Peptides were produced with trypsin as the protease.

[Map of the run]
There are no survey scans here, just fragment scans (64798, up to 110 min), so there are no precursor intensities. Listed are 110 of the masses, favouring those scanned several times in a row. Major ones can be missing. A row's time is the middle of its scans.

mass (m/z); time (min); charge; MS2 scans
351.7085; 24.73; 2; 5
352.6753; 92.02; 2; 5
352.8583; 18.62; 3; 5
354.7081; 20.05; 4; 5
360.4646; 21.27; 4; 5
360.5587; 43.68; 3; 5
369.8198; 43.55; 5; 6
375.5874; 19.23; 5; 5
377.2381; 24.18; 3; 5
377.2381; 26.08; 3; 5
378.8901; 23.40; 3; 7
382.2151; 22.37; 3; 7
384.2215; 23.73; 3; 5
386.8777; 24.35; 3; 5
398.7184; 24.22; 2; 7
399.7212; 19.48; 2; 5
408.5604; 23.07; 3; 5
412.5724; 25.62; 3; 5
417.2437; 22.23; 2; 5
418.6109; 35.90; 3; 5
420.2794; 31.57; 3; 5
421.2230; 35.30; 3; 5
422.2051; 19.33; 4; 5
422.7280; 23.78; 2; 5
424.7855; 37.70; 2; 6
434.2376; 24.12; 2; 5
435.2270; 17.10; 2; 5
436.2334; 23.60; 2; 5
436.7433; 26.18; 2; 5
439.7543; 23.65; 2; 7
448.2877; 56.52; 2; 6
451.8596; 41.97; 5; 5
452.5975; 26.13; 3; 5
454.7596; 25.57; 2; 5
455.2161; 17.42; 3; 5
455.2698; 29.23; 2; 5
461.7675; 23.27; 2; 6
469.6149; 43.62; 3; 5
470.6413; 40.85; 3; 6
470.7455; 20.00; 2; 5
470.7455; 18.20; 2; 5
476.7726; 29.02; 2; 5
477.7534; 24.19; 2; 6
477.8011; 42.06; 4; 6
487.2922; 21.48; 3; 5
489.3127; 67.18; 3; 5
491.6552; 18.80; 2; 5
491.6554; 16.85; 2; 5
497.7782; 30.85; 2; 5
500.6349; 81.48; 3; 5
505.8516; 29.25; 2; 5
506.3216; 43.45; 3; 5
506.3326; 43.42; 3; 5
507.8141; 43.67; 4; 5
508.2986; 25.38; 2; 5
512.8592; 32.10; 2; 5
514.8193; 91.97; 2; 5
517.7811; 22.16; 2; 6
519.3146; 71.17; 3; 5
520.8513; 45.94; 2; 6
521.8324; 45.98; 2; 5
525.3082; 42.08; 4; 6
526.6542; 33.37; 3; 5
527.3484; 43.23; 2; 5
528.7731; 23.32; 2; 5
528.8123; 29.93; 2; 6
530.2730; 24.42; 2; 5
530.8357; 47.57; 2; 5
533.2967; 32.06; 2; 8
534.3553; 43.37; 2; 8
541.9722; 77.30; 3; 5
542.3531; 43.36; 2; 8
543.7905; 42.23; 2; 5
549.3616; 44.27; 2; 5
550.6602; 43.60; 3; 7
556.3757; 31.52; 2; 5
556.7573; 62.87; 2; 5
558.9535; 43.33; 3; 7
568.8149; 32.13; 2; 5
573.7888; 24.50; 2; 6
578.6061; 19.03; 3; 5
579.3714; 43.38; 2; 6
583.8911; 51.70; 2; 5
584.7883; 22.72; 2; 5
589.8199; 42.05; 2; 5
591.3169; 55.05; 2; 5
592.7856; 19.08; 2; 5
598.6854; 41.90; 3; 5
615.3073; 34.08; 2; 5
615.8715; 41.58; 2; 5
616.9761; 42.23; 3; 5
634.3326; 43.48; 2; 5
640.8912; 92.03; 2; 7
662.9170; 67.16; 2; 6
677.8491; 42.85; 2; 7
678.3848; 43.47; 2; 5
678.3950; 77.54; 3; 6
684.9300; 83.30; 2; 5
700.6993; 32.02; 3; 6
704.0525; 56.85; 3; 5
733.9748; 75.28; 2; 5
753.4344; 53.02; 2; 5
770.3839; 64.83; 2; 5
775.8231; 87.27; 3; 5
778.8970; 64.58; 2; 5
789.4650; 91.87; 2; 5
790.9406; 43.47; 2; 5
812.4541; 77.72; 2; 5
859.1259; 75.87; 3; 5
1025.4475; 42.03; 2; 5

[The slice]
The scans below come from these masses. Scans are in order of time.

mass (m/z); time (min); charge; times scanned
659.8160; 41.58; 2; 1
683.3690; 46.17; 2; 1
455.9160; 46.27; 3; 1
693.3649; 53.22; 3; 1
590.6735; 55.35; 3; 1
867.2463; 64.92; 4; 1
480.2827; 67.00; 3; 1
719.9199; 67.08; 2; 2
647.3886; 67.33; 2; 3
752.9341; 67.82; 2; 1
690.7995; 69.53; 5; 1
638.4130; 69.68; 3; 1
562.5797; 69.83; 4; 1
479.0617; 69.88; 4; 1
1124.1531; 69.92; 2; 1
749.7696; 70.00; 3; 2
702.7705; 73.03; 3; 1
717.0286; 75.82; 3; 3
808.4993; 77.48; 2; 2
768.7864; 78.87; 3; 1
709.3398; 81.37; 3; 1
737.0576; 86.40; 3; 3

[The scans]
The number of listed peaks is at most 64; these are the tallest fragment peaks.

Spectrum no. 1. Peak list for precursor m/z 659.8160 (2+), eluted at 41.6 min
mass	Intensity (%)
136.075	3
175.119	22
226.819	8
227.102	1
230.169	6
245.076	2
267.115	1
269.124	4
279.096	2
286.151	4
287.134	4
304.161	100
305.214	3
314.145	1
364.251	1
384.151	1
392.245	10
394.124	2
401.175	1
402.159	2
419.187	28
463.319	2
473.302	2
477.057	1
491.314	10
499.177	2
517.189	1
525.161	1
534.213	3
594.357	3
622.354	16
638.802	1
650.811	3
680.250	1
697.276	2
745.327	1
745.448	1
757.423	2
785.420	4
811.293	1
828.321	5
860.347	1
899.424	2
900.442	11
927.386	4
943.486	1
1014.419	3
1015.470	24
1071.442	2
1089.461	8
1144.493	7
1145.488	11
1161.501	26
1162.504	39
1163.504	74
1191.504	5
Peak labels: {"y1 +R": 175.119, "y2 +E": 304.161, "y3 +D": 419.187, "y4 +D": 534.213, "y5 +Y": 697.276, "y6 +M": 828.321, "y7 +V": 927.386, "b1 +(+304.21)-S": 392.245, "b2 +V": 491.314, "b3 +M": 622.354, "b4 +Y": 785.420, "b5 +D": 900.442, "b6 +D": 1015.470, "y2-18": 286.151, "y2-17": 287.134, "y3-18": 401.175, "y3-17": 402.159, "y4-17": 517.189, "y5-17": 680.250, "y6-17": 811.293, "b2-18": 473.302, "a1": 364.251, "a2": 463.319, "a3": 594.357, "a4": 757.423, "parent-18^2": 650.811, "internal DE": 245.076, "internal YD": 279.096, "internal YDD": 394.124, "internal MYDD": 525.161, "imm. Y": 136.075, "intact tag": 305.214}
Best hit: (+304.21)-SVMYDDER
Conf.: 0.99

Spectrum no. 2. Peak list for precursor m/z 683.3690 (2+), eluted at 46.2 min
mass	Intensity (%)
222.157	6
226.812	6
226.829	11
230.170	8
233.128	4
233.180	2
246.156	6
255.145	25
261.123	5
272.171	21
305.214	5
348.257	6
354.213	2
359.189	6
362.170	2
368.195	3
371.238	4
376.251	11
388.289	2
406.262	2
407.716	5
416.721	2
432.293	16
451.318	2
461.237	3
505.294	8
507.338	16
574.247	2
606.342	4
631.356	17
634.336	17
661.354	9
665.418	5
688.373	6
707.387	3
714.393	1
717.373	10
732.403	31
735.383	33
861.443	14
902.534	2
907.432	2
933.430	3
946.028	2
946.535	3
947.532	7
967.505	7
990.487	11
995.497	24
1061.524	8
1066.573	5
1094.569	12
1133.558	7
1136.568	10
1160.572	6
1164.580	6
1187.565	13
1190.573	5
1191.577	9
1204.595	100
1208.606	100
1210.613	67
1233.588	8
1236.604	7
Peak labels: {"y2 +PR": 272.171, "y3 +V": 371.238, "y5 +PY": 631.356, "y6 +T": 732.403, "y7 +E": 861.443, "y8 +E": 990.487, "b1 +(+304.21)-A": 376.251, "b2 +E": 505.294, "b3 +E": 634.336, "b4 +T": 735.383, "b6 +PY": 995.497, "b7 +V": 1094.569, "y2-17": 255.145, "y3-17": 354.213, "y6-18": 714.393, "b4-18": 717.373, "a1": 348.257, "a3": 606.342, "a4": 707.387, "a6": 967.505, "a7": 1066.573, "internal TPY": 362.170, "internal TPYV": 461.237, "intact tag": 305.214}
Best hit: (+304.21)-AEETPYVPR
Conf.: 0.99

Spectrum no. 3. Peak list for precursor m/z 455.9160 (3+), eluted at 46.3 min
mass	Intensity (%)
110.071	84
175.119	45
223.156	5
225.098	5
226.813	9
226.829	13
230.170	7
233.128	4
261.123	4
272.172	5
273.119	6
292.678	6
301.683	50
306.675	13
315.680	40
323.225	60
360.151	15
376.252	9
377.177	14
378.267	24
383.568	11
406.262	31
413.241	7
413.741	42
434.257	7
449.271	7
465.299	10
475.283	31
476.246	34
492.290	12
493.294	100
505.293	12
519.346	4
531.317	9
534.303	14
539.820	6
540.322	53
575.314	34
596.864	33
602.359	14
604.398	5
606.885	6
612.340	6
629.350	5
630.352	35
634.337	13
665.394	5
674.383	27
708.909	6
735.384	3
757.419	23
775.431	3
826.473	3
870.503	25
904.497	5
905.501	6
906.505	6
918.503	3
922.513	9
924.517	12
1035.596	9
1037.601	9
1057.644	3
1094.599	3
Same neutral mass as scan 2, at another charge and at about the same time. The peaks in common include scan 2's b1, b2, b3, b4 and y2.
Peak labels: {"y1 +R": 175.119, "y2 +P": 272.172, "y4 +YV": 534.303, "b1 +(+304.21)-A": 376.252, "b2 +E": 505.293, "b3 +E": 634.337, "b4 +T": 735.384}
Best hit: (+304.21)-AEETPYVPR
Conf.: 0.90

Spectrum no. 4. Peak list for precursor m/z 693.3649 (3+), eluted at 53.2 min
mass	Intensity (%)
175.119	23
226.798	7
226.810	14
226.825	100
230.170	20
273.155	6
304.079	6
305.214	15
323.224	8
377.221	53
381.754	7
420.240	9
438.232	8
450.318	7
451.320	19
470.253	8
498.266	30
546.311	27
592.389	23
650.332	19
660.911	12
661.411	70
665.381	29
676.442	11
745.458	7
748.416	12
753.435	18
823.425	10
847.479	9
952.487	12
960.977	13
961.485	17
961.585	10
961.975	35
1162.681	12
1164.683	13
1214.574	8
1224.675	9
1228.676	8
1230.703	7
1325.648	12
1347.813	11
Peak labels: {"y1 +R": 175.119, "y4 +PPE": 498.266, "y6 +VR": 753.435, "y6^2": 377.221, "y8^2 +AD": 470.253, "b5": 748.416, "b6 +V": 847.479, "b10": 1325.648, "b15^2": 952.487, "y10-17": 1214.574, "intact tag": 305.214}
Best hit: (+304.21)-EGGVTVYEADVRPPER
Conf.: 0.90

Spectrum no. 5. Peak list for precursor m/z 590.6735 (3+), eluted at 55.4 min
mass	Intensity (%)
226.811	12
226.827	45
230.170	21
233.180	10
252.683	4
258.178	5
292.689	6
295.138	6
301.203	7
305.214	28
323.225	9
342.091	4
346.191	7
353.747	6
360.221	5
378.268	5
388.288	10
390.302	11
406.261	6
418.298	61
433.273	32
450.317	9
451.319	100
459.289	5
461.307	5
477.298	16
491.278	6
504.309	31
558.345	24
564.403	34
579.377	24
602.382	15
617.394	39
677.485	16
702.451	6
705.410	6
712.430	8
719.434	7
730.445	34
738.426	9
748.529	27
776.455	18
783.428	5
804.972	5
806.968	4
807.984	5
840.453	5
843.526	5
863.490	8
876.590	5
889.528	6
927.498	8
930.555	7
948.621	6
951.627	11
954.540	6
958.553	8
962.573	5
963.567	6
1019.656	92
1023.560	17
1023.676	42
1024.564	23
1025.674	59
Peak labels: {"y1 +K(+304.21)": 451.319, "y2 +Q": 579.377, "y4 +GM(+15.99)": 783.428, "y5 +G": 840.453, "b1 +(+304.21)-L": 418.298, "b3 +PS": 602.382, "b4 +Q": 730.445, "b5 +I": 843.526, "b6 +S": 930.555, "y4-64": 719.434, "y5-64": 776.455, "y6-64": 863.490, "b4-18": 712.430, "a1": 390.302, "intact tag": 305.214}
Best hit: (+304.21)-LPSQISGGM(+15.99)QK(+304.21)
Conf.: 0.99

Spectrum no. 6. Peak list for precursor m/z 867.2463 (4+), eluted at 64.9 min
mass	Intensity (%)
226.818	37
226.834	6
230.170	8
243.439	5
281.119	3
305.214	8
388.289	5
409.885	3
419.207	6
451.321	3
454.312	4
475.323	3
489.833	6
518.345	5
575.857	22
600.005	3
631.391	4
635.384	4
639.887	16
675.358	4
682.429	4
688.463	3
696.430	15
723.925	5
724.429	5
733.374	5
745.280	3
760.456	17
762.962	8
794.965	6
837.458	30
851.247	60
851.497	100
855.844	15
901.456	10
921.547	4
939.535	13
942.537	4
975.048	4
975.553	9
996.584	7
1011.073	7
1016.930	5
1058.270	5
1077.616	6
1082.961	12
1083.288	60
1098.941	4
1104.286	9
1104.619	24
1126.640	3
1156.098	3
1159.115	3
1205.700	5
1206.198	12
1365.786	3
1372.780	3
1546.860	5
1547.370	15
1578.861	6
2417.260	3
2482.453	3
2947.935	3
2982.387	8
Peak labels: {"y3 +PM(+15.99)R": 419.207, "y8": 901.456, "y10^2 +IK(+304.21)": 723.925, "y12^2 +AA": 794.965, "b2 +(+304.21)-GL": 475.323, "b3^2 +K(+304.21)": 454.312, "b4^2 +A": 489.833, "b5^2 +G": 518.345, "b6^2 +D": 575.857, "b7^2 +Q": 639.887, "b8^2 +I": 696.430, "b9^2 +Q": 760.456, "b13^2": 939.535, "b14^2 +A": 975.048, "b17^3 +AIK(+304.21)": 855.844, "y8-64": 837.458, "y12-64^2": 762.962, "parent-64^4": 851.247, "internal AAIK(+304.21)": 688.463, "intact tag": 305.214, "y10^2+i": 724.429, "parent-64^4+i": 851.497}
Best hit: (+304.21)-GLK(+304.21)AGDQIQSGVDAAIK(+304.21)PGNTLPM(+15.99)R
Conf.: 0.99

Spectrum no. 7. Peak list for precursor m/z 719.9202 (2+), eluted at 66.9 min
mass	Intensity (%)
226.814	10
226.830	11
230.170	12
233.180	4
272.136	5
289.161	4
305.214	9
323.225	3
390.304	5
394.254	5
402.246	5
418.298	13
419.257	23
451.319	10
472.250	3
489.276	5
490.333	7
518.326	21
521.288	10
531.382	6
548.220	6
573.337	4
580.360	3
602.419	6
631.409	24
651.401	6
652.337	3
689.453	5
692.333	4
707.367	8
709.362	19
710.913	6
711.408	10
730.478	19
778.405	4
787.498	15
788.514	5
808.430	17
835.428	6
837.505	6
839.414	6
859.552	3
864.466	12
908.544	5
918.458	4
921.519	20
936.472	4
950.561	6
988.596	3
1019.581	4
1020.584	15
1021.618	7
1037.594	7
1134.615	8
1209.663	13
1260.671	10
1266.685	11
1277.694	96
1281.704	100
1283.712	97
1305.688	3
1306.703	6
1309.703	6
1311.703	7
Peak labels: {"y3 +GGR": 289.161, "y4 +L": 402.246, "y5 +S": 489.276, "y6 +Y": 652.337, "y7 +G": 709.362, "y8 +V": 808.430, "y9 +L": 921.519, "y10 +V": 1020.584, "b1 +(+304.21)-N": 419.257, "b2 +V": 518.326, "b3 +L": 631.409, "b4 +V": 730.478, "b5 +G": 787.498, "b6 +Y": 950.561, "b7 +S": 1037.594, "y3-17": 272.136, "y5-17": 472.250, "y7-17": 692.333, "b7-18": 1019.581, "a2": 490.333, "parent-18^2": 710.913, "parent-17^2": 711.408, "intact tag": 305.214}
Best hit: (+304.21)-NVLVGYSLGGR
Conf.: 0.99
Probably mixed in: (+304.21)-IIASVAEK(+304.21), charge 2, m/z 719.96; its peaks: y1 451.319, b2 531.382, y2 580.360, b3 602.419, y3 651.401, b4 689.453, b5 788.514, b6 859.552, b7 988.596, y7 1021.618

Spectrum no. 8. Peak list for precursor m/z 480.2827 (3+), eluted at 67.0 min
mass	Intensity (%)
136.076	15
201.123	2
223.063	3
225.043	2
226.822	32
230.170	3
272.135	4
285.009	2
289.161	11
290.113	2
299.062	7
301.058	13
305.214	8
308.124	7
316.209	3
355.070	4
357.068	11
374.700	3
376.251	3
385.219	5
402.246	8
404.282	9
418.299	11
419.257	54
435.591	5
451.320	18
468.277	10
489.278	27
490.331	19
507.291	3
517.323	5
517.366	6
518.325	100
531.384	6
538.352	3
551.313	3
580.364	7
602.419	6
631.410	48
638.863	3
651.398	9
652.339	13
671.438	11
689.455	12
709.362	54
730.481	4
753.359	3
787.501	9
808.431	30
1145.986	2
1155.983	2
The same neutral mass as scan 7, at another charge and at about the same time. Recurring here: that scan's b4, b5, y3, y4, y5, y6, y7 and y8.
Peak labels: {"y3 +GGR": 289.161, "y4 +L": 402.246, "y5 +S": 489.278, "y6 +Y": 652.339, "y7 +G": 709.362, "y8 +V": 808.431, "b1 +(+304.21)-N": 419.257, "b2 +V": 518.325, "b3 +L": 631.410, "b4 +V": 730.481, "b5 +G": 787.501, "y3-17": 272.135, "y4-17": 385.219, "a2": 490.331, "internal SL": 201.123, "internal GYS-18": 290.113, "internal GYS": 308.124, "imm. Y": 136.076, "intact tag": 305.214}
Best hit: (+304.21)-NVLVGYSLGGR
Conf.: 0.99

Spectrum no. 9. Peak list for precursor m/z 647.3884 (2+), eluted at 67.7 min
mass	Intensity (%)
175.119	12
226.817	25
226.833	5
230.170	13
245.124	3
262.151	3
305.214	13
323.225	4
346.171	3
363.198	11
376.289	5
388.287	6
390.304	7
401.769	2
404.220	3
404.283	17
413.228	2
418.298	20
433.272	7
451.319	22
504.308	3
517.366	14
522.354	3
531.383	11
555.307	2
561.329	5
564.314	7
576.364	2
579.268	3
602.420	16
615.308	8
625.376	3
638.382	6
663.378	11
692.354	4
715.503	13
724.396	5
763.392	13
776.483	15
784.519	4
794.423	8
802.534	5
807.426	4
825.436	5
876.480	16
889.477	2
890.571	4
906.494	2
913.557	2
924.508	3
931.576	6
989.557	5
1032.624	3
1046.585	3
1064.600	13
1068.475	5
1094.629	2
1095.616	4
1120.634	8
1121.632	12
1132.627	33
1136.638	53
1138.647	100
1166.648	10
Peak labels: {"y1 +R": 175.119, "y2 +S": 262.151, "y3 +T": 363.198, "y5 +SE": 579.268, "y6 +L": 692.354, "y7 +A": 763.392, "y8 +L": 876.480, "b1 +(+304.21)-L": 418.298, "b2 +L": 531.383, "b3 +A": 602.420, "b4 +L": 715.503, "b5 +S": 802.534, "b6 +E": 931.576, "b7 +T": 1032.624, "y2-17": 245.124, "y3-17": 346.171, "b5-18": 784.519, "a1": 390.304, "parent-18^2": 638.382, "intact tag": 305.214}
Best hit: (+304.21)-LLALSETSR
Conf.: 0.99

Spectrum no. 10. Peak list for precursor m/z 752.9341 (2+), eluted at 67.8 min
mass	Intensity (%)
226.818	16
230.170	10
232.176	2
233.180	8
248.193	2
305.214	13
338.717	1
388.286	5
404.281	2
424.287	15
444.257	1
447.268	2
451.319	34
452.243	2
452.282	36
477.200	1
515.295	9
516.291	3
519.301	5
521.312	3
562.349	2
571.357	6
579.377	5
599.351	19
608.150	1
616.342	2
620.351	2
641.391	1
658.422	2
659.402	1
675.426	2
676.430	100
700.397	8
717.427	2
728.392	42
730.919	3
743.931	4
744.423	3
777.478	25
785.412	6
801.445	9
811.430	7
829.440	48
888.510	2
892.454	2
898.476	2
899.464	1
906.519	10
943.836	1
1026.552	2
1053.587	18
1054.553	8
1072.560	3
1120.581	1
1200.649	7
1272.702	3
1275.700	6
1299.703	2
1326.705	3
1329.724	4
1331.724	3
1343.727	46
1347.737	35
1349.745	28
Peak labels: {"y1 +K(+304.21)": 451.319, "y2 +Q": 579.377, "y3 +P": 676.430, "y4 +T": 777.478, "y5 +E": 906.519, "y6 +F": 1053.587, "b1 +(+304.21)-F": 452.282, "b2 +F": 599.351, "b3 +E": 728.392, "b4 +T": 829.440, "b6 +PQ": 1054.553, "y2-17": 562.349, "y3-18": 658.422, "y3-17": 659.402, "y5-18": 888.510, "b4-18": 811.430, "a1": 424.287, "a2": 571.357, "a3": 700.397, "a4": 801.445, "a6": 1026.552, "parent-18^2": 743.931, "parent-17^2": 744.423, "intact tag": 305.214}
Best hit: (+304.21)-FFETPQK(+304.21)
Conf.: 0.99

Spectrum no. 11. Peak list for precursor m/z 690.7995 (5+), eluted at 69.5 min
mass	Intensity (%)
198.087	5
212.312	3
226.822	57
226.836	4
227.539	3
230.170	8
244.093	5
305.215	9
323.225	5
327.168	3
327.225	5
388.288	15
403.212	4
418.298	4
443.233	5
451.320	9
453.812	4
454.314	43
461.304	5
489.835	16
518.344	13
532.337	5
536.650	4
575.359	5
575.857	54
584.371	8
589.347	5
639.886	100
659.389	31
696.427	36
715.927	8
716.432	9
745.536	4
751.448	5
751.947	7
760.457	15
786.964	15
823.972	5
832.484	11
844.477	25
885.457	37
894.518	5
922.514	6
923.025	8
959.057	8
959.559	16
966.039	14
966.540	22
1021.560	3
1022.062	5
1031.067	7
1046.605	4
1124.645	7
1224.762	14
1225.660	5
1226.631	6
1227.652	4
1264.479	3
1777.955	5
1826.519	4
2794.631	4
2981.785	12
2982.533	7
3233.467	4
Relative to scan 6, this peptide measures about 15.99 Da lighter. Recurring here: scan 6's b3^2, b4^2, b5^2, b6^2, b7^2, b8^2 and b9^2. Shifted by that mass, divided by the ion's charge: that scan's y3 to 403.212, y8 to 885.457, y10^2 to 715.927, y12^2 to 786.964.
Peak labels: {"y3 +PMR": 403.212, "y8": 885.457, "y8^2": 443.233, "y9^2 +K(+304.21)": 659.389, "y10^2 +I": 715.927, "y11^2 +A": 751.448, "y12^2 +A": 786.964, "y13^2 +D": 844.477, "y15^2 +GV": 922.514, "y16^2 +S": 966.039, "b3^2 +(+304.21)-GLK(+304.21)": 454.314, "b4^2 +A": 489.835, "b5^2 +G": 518.344, "b6^2 +D": 575.857, "b7^2 +Q": 639.886, "b8^2 +I": 696.427, "b9^2 +Q": 760.457, "b11^2 +SG": 832.484, "y17-17^2": 1021.560, "y21-18^2": 1227.652, "b9-17^2": 751.947, "b11-17^2": 823.972, "b14-17^2": 966.540, "internal DQ": 244.093, "intact tag": 305.215, "y10^2+i": 716.432, "y17-17^2+i": 1022.062}
Best hit: (+304.21)-GLK(+304.21)AGDQIQSGVDAAIK(+304.21)PGNTLPMR
Conf.: 0.99

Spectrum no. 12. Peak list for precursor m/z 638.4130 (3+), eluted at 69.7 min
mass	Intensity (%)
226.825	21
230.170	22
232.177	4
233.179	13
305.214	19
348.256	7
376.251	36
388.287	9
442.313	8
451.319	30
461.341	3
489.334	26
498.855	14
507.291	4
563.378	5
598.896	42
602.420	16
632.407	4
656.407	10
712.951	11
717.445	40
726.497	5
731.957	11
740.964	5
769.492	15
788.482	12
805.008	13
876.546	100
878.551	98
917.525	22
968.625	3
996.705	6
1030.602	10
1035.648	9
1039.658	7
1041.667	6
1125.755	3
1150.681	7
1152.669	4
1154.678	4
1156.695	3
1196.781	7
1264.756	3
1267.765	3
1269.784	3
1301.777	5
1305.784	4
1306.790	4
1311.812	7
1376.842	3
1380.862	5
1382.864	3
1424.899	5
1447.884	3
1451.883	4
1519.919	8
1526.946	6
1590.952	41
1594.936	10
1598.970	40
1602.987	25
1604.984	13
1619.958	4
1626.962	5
Peak labels: {"y1 +K(+304.21)": 451.319, "y2^2 +K(+304.21)": 442.313, "y3 +L": 996.705, "y3^2": 498.855, "y4 +E": 1125.755, "y4^2": 563.378, "y5 +A": 1196.781, "y5^2": 598.896, "y6 +D": 1311.812, "y6^2": 656.407, "y7 +L": 1424.899, "y7^2": 712.951, "y8^2 +L": 769.492, "b1 +(+304.21)-A": 376.251, "b2 +L": 489.334, "b3 +L": 602.420, "b4 +D": 717.445, "b5 +A": 788.482, "b6 +E": 917.525, "b7 +L": 1030.602, "b8^2 +K(+304.21)": 731.957, "a1": 348.256, "a2": 461.341, "parent-18^3": 632.407, "intact tag": 305.214}
Best hit: (+304.21)-ALLDAELK(+304.21)K(+304.21)
Conf.: 0.99

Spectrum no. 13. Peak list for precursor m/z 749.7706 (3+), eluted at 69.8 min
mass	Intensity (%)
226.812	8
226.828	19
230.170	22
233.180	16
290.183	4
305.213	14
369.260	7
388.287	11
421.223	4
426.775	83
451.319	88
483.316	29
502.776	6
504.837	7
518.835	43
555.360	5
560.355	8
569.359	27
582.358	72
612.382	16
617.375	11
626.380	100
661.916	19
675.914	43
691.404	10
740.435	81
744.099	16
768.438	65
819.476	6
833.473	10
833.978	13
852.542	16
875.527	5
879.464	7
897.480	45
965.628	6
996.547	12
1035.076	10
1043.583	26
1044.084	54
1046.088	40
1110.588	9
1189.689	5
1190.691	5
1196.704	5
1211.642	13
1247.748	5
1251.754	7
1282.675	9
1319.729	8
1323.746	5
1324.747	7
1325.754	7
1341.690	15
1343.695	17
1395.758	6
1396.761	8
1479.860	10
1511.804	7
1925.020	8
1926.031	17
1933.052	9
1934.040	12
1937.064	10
Peak labels: {"y1 +K(+304.21)": 451.319, "y2 +M": 582.358, "y3 +W": 768.438, "y4 +E": 897.480, "y5 +V": 996.547, "y6 +N": 1110.588, "y7 +T": 1211.642, "y8 +A": 1282.675, "y9 +I": 1395.758, "b1^2 +(+304.21)-K(+304.21)": 369.260, "b2 +D": 852.542, "b2^2": 426.775, "b3 +I": 965.628, "b3^2": 483.316, "b4^2 +A": 518.835, "b5^2 +T": 569.359, "b6 +N": 1251.754, "b6^2": 626.380, "b7^2 +V": 675.914, "b8 +E": 1479.860, "b8^2": 740.435, "b9^2 +W": 833.473, "y4-18": 879.464, "b5-18^2": 560.355, "b6-18^2": 617.375, "parent-17^3": 744.099, "intact tag": 305.213, "b9^2+i": 833.978, "y9+i": 1396.761}
Best hit: (+304.21)-K(+304.21)DIATNVEWMK(+304.21)
Conf.: 0.99

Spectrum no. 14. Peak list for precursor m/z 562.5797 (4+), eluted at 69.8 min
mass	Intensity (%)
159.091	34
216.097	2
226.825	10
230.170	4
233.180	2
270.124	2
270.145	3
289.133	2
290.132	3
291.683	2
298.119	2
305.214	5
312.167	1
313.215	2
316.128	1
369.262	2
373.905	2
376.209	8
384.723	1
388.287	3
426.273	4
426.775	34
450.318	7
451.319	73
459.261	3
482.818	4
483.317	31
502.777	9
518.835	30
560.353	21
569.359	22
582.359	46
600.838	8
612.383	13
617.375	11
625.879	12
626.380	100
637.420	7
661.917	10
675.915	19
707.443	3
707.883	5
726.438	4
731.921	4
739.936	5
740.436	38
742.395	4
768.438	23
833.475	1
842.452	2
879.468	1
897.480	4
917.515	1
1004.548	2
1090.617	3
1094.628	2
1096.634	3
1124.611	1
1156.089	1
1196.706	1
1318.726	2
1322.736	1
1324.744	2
The same neutral mass as scan 13, in a different charge state and at about the same time. Recurring here: that scan's b6^2, b7^2, b8^2, b9^2, y1, y2, y3 and y4.
Peak labels: {"y1 +K(+304.21)": 451.319, "y2 +M": 582.359, "y2^2": 291.683, "y3 +W": 768.438, "y3^2": 384.723, "y4 +E": 897.480, "b1^2 +(+304.21)-K(+304.21)": 369.262, "b2^2 +D": 426.775, "b3^2 +I": 483.317, "b4^2 +A": 518.835, "b5^2 +T": 569.359, "b6^2 +N": 626.380, "b7^2 +V": 675.915, "b8^2 +E": 740.436, "b9^2 +W": 833.475, "y3-17^2": 376.209, "y4-18": 879.468, "b5-18^2": 560.353, "b6-18^2": 617.375, "b8-17^2": 731.921, "internal TN": 216.097, "internal EW-18": 298.119, "internal EW": 316.128, "imm. W": 159.091, "intact tag": 305.214}
Best hit: (+304.21)-K(+304.21)DIATNVEWMK(+304.21)
Conf.: 0.99

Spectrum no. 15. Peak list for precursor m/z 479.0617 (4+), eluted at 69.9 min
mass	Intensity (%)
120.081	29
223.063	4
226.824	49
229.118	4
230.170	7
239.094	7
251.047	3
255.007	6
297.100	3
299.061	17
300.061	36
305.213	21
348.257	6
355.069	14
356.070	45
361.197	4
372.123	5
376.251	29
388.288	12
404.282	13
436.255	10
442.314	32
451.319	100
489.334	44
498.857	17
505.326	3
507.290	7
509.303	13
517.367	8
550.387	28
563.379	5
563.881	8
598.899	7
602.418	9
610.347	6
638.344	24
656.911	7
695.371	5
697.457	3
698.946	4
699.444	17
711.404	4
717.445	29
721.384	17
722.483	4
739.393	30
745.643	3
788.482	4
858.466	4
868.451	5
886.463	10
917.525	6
The same neutral mass as scan 12, at another charge and at about the same time. Recurring here: that scan's b4, b5, b6, y1, y2^2, y3^2, y4^2 and y5^2.
Peak labels: {"y1 +K(+304.21)": 451.319, "y2^2 +K(+304.21)": 442.314, "y3^2 +L": 498.857, "y4^2 +E": 563.379, "y5^2 +A": 598.899, "b1 +(+304.21)-A": 376.251, "b2 +L": 489.334, "b3 +L": 602.418, "b4 +D": 717.445, "b5 +A": 788.482, "b6 +E": 917.525, "a1": 348.257, "intact tag": 305.213}
Best hit: (+304.21)-ALLDAELK(+304.21)K(+304.21)
Conf.: 0.99

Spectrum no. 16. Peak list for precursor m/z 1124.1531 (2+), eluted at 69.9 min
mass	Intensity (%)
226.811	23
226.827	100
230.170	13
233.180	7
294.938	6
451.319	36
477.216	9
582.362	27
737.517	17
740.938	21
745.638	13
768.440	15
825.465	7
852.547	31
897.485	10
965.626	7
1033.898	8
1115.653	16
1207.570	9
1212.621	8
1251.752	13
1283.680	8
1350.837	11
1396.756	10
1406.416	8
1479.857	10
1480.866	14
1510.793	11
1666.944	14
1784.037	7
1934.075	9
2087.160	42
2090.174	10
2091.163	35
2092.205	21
Same neutral mass as scan 13, in a different charge state and at about the same time. Recurring here: scan 13's b2, b3, b6, b8, y1, y2, y3 and y4.
Peak labels: {"y1 +K(+304.21)": 451.319, "y2 +M": 582.362, "y3 +W": 768.440, "y4 +E": 897.485, "y10": 1510.793, "b1 +(+304.21)-K(+304.21)": 737.517, "b2 +D": 852.547, "b3 +I": 965.626, "b6 +ATN": 1251.752, "b7 +V": 1350.837, "b8 +E": 1479.857, "parent-17^2": 1115.653, "b8+i": 1480.866}
Best hit: (+304.21)-K(+304.21)DIATNVEWMK(+304.21)
Conf.: 0.99

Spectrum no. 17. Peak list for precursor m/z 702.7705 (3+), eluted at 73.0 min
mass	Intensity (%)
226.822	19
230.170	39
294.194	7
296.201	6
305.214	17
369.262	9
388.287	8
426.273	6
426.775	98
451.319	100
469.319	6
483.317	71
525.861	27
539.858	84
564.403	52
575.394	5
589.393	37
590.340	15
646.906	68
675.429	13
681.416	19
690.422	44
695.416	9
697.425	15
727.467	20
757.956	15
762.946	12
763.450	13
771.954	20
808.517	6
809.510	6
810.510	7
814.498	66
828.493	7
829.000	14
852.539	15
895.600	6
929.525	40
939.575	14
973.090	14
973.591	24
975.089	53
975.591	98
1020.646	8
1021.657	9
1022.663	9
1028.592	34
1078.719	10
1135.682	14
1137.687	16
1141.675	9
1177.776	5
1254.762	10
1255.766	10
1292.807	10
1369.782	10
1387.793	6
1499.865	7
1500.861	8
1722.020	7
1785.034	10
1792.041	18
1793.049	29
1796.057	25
Peak labels: {"y1 +K(+304.21)": 451.319, "y2 +I": 564.403, "y3 +Y": 727.467, "y4 +S": 814.498, "y5 +D": 929.525, "y6 +V": 1028.592, "y7 +I": 1141.675, "y8 +L": 1254.762, "y9 +D": 1369.782, "b1^2 +(+304.21)-K(+304.21)": 369.262, "b2 +D": 852.539, "b2^2": 426.775, "b3^2 +L": 483.317, "b4 +I": 1078.719, "b4^2": 539.858, "b5 +V": 1177.776, "b5^2": 589.393, "b6 +D": 1292.807, "b6^2": 646.906, "b7^2 +S": 690.422, "b8^2 +Y": 771.954, "b9^2 +I": 828.493, "b7-18^2": 681.416, "b8-18^2": 762.946, "intact tag": 305.214, "b8-18^2+i": 763.450, "b9^2+i": 829.000, "y8+i": 1255.766}
Best hit: (+304.21)-K(+304.21)DLIVDSYIK(+304.21)
Conf.: 0.99

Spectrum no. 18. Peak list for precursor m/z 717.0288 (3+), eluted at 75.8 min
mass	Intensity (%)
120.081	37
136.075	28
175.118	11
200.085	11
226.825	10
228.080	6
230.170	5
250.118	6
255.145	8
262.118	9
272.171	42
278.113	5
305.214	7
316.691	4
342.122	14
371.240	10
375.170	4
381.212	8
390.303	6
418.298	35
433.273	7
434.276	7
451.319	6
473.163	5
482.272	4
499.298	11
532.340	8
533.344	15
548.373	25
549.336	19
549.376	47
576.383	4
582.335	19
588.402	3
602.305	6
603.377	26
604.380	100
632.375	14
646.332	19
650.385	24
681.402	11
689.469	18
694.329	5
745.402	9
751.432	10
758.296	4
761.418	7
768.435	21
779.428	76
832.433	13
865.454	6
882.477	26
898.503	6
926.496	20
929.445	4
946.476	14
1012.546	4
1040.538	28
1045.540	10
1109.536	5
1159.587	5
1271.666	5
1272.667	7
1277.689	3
Peak labels: {"y1 +R": 175.118, "y2 +P": 272.171, "y3 +V": 371.240, "y4 +Q": 499.298, "y5 +M(+15.99)": 646.332, "y6 +V": 745.402, "y7 +S": 832.433, "y8 +N": 946.476, "y9 +Y": 1109.536, "b1 +(+304.21)-L": 418.298, "b2 +M": 549.336, "b3 +T": 650.385, "b4 +E": 779.428, "b5 +F": 926.496, "b6 +N": 1040.538, "y2-17": 255.145, "y4-17": 482.272, "y5-64": 582.335, "y6-64": 681.402, "y7-64": 768.435, "y8-64": 882.477, "y8-17": 929.445, "y9-64": 1045.540, "y10-64": 1159.587, "b3-18": 632.375, "b4-18": 761.418, "a1": 390.303, "a4": 751.432, "a5": 898.503, "a6": 1012.546, "internal NY-28": 250.118, "internal FN": 262.118, "internal NY": 278.113, "internal VM(+15.99)Q": 375.170, "imm. F": 120.081, "imm. Y": 136.075, "intact tag": 305.214}
Best hit: (+304.21)-LMTEFNYNSVM(+15.99)QVPR
Conf.: 0.99

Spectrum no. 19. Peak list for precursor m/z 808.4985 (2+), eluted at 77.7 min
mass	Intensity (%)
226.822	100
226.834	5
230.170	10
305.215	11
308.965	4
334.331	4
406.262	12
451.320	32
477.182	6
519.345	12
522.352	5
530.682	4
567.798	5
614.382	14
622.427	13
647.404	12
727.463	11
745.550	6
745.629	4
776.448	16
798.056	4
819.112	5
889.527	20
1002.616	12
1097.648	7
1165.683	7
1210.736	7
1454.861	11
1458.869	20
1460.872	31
Peak labels: {"y1 +K(+304.21)": 451.320, "y2 +Y": 614.382, "y3 +L": 727.463, "y7": 1097.648, "y8 +L": 1210.736, "b1 +(+304.21)-T": 406.262, "b2 +L": 519.345, "b4 +GA": 647.404, "b5 +E": 776.448, "b6 +L": 889.527, "b7 +L": 1002.616, "b8 +Y": 1165.683, "intact tag": 305.215}
Best hit: (+304.21)-TLGAELLYK(+304.21)
Conf.: 0.99

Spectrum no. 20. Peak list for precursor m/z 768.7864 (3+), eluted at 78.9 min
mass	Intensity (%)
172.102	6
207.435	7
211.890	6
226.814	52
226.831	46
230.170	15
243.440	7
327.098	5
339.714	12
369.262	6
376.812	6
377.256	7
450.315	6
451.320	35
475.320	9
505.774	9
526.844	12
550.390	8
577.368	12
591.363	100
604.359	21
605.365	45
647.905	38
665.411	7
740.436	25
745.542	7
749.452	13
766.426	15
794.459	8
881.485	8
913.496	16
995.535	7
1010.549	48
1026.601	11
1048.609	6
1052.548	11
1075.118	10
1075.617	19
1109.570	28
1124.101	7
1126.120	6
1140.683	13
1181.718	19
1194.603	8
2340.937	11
Peak labels: {"y1 +K(+304.21)": 451.320, "y4 +GEE": 766.426, "y5 +F": 913.496, "y6 +P": 1010.549, "y6^2": 505.774, "b1^2 +(+304.21)-K(+304.21)": 369.262, "b4^2 +LAM": 526.844, "b5 +E": 1181.718, "b5^2": 591.363, "b6^2 +I": 647.905}
Best hit: (+304.21)-K(+304.21)LAMEIPFGEEK(+304.21)
Conf.: 0.99

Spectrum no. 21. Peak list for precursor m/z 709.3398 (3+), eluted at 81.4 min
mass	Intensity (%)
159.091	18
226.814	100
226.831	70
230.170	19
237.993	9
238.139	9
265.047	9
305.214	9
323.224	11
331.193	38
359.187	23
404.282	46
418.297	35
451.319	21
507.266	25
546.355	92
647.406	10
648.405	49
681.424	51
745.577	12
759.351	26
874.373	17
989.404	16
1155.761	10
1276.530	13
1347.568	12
Peak labels: {"y4": 507.266, "y6 +HD": 759.351, "y7 +D": 874.373, "y8 +D": 989.404, "y10 +TW": 1276.530, "y11 +A": 1347.568, "b1 +(+304.21)-V": 404.282, "b3 +PF": 648.405, "imm. W": 159.091, "intact tag": 305.214}
Best hit: (+304.21)-VPFMATWDDHDFGQR
Conf.: 0.99

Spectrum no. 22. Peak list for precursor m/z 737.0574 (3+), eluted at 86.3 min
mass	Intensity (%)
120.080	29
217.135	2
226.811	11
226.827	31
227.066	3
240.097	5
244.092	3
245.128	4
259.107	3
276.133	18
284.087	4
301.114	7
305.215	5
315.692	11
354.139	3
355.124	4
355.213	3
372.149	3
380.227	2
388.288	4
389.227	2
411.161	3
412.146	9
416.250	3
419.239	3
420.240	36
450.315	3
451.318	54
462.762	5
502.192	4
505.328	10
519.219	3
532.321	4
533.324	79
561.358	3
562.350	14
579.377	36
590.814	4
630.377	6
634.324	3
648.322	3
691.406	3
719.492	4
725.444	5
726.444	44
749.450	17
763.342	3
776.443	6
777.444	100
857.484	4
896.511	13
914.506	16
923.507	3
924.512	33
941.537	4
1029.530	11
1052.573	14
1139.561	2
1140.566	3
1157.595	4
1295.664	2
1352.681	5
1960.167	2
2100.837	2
Peak labels: {"y1 +K(+304.21)": 451.318, "y2 +Q": 579.377, "y3 +F": 726.444, "y4 +M": 857.484, "y5 +G": 914.506, "y6 +N(+0.98)": 1029.530, "y7 +Q": 1157.595, "b1 +(+304.21)-D": 420.240, "b2 +I": 533.324, "b3 +P": 630.377, "b4 +F": 777.444, "b5 +F": 924.512, "b6 +Q": 1052.573, "b8 +QN(+0.98)": 1295.664, "b9 +G": 1352.681, "y2-17": 562.350, "y3-17^2": 355.213, "y7-17": 1140.566, "a2": 505.328, "a4": 749.450, "a5": 896.511, "internal PF-28": 217.135, "internal QN(+0.98)": 244.092, "internal PF": 245.128, "internal FQ": 276.133, "internal QN(+0.98)G": 301.114, "internal QQN(+0.98)": 372.149, "internal FQQN(+0.98)": 519.219, "internal PFFQQN(+0.98)": 763.342, "imm. F": 120.080, "intact tag": 305.215}
Best hit: (+304.21)-DIPFFQQN(+0.98)GMFQK(+304.21)
Conf.: 0.99

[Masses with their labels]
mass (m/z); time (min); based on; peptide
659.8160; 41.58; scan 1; (+304.21)-SVMYDDER
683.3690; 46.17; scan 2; (+304.21)-AEETPYVPR
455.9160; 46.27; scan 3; (+304.21)-AEETPYVPR
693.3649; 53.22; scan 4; (+304.21)-EGGVTVYEADVRPPER
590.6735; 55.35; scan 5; (+304.21)-LPSQISGGM(+15.99)QK(+304.21)
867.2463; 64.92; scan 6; (+304.21)-GLK(+304.21)AGDQIQSGVDAAIK(+304.21)PGNTLPM(+15.99)R
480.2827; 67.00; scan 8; (+304.21)-NVLVGYSLGGR
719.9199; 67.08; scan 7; (+304.21)-NVLVGYSLGGR
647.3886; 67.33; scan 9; (+304.21)-LLALSETSR
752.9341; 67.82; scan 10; (+304.21)-FFETPQK(+304.21)
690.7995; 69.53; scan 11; (+304.21)-GLK(+304.21)AGDQIQSGVDAAIK(+304.21)PGNTLPMR
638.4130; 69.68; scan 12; (+304.21)-ALLDAELK(+304.21)K(+304.21)
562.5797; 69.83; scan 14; (+304.21)-K(+304.21)DIATNVEWMK(+304.21)
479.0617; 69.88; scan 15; (+304.21)-ALLDAELK(+304.21)K(+304.21)
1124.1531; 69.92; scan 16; (+304.21)-K(+304.21)DIATNVEWMK(+304.21)
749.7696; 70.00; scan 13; (+304.21)-K(+304.21)DIATNVEWMK(+304.21)
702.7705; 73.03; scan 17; (+304.21)-K(+304.21)DLIVDSYIK(+304.21)
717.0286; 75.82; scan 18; (+304.21)-LMTEFNYNSVM(+15.99)QVPR
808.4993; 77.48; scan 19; (+304.21)-TLGAELLYK(+304.21)
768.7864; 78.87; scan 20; (+304.21)-K(+304.21)LAMEIPFGEEK(+304.21)
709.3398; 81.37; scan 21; (+304.21)-VPFMATWDDHDFGQR
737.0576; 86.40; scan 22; (+304.21)-DIPFFQQN(+0.98)GMFQK(+304.21)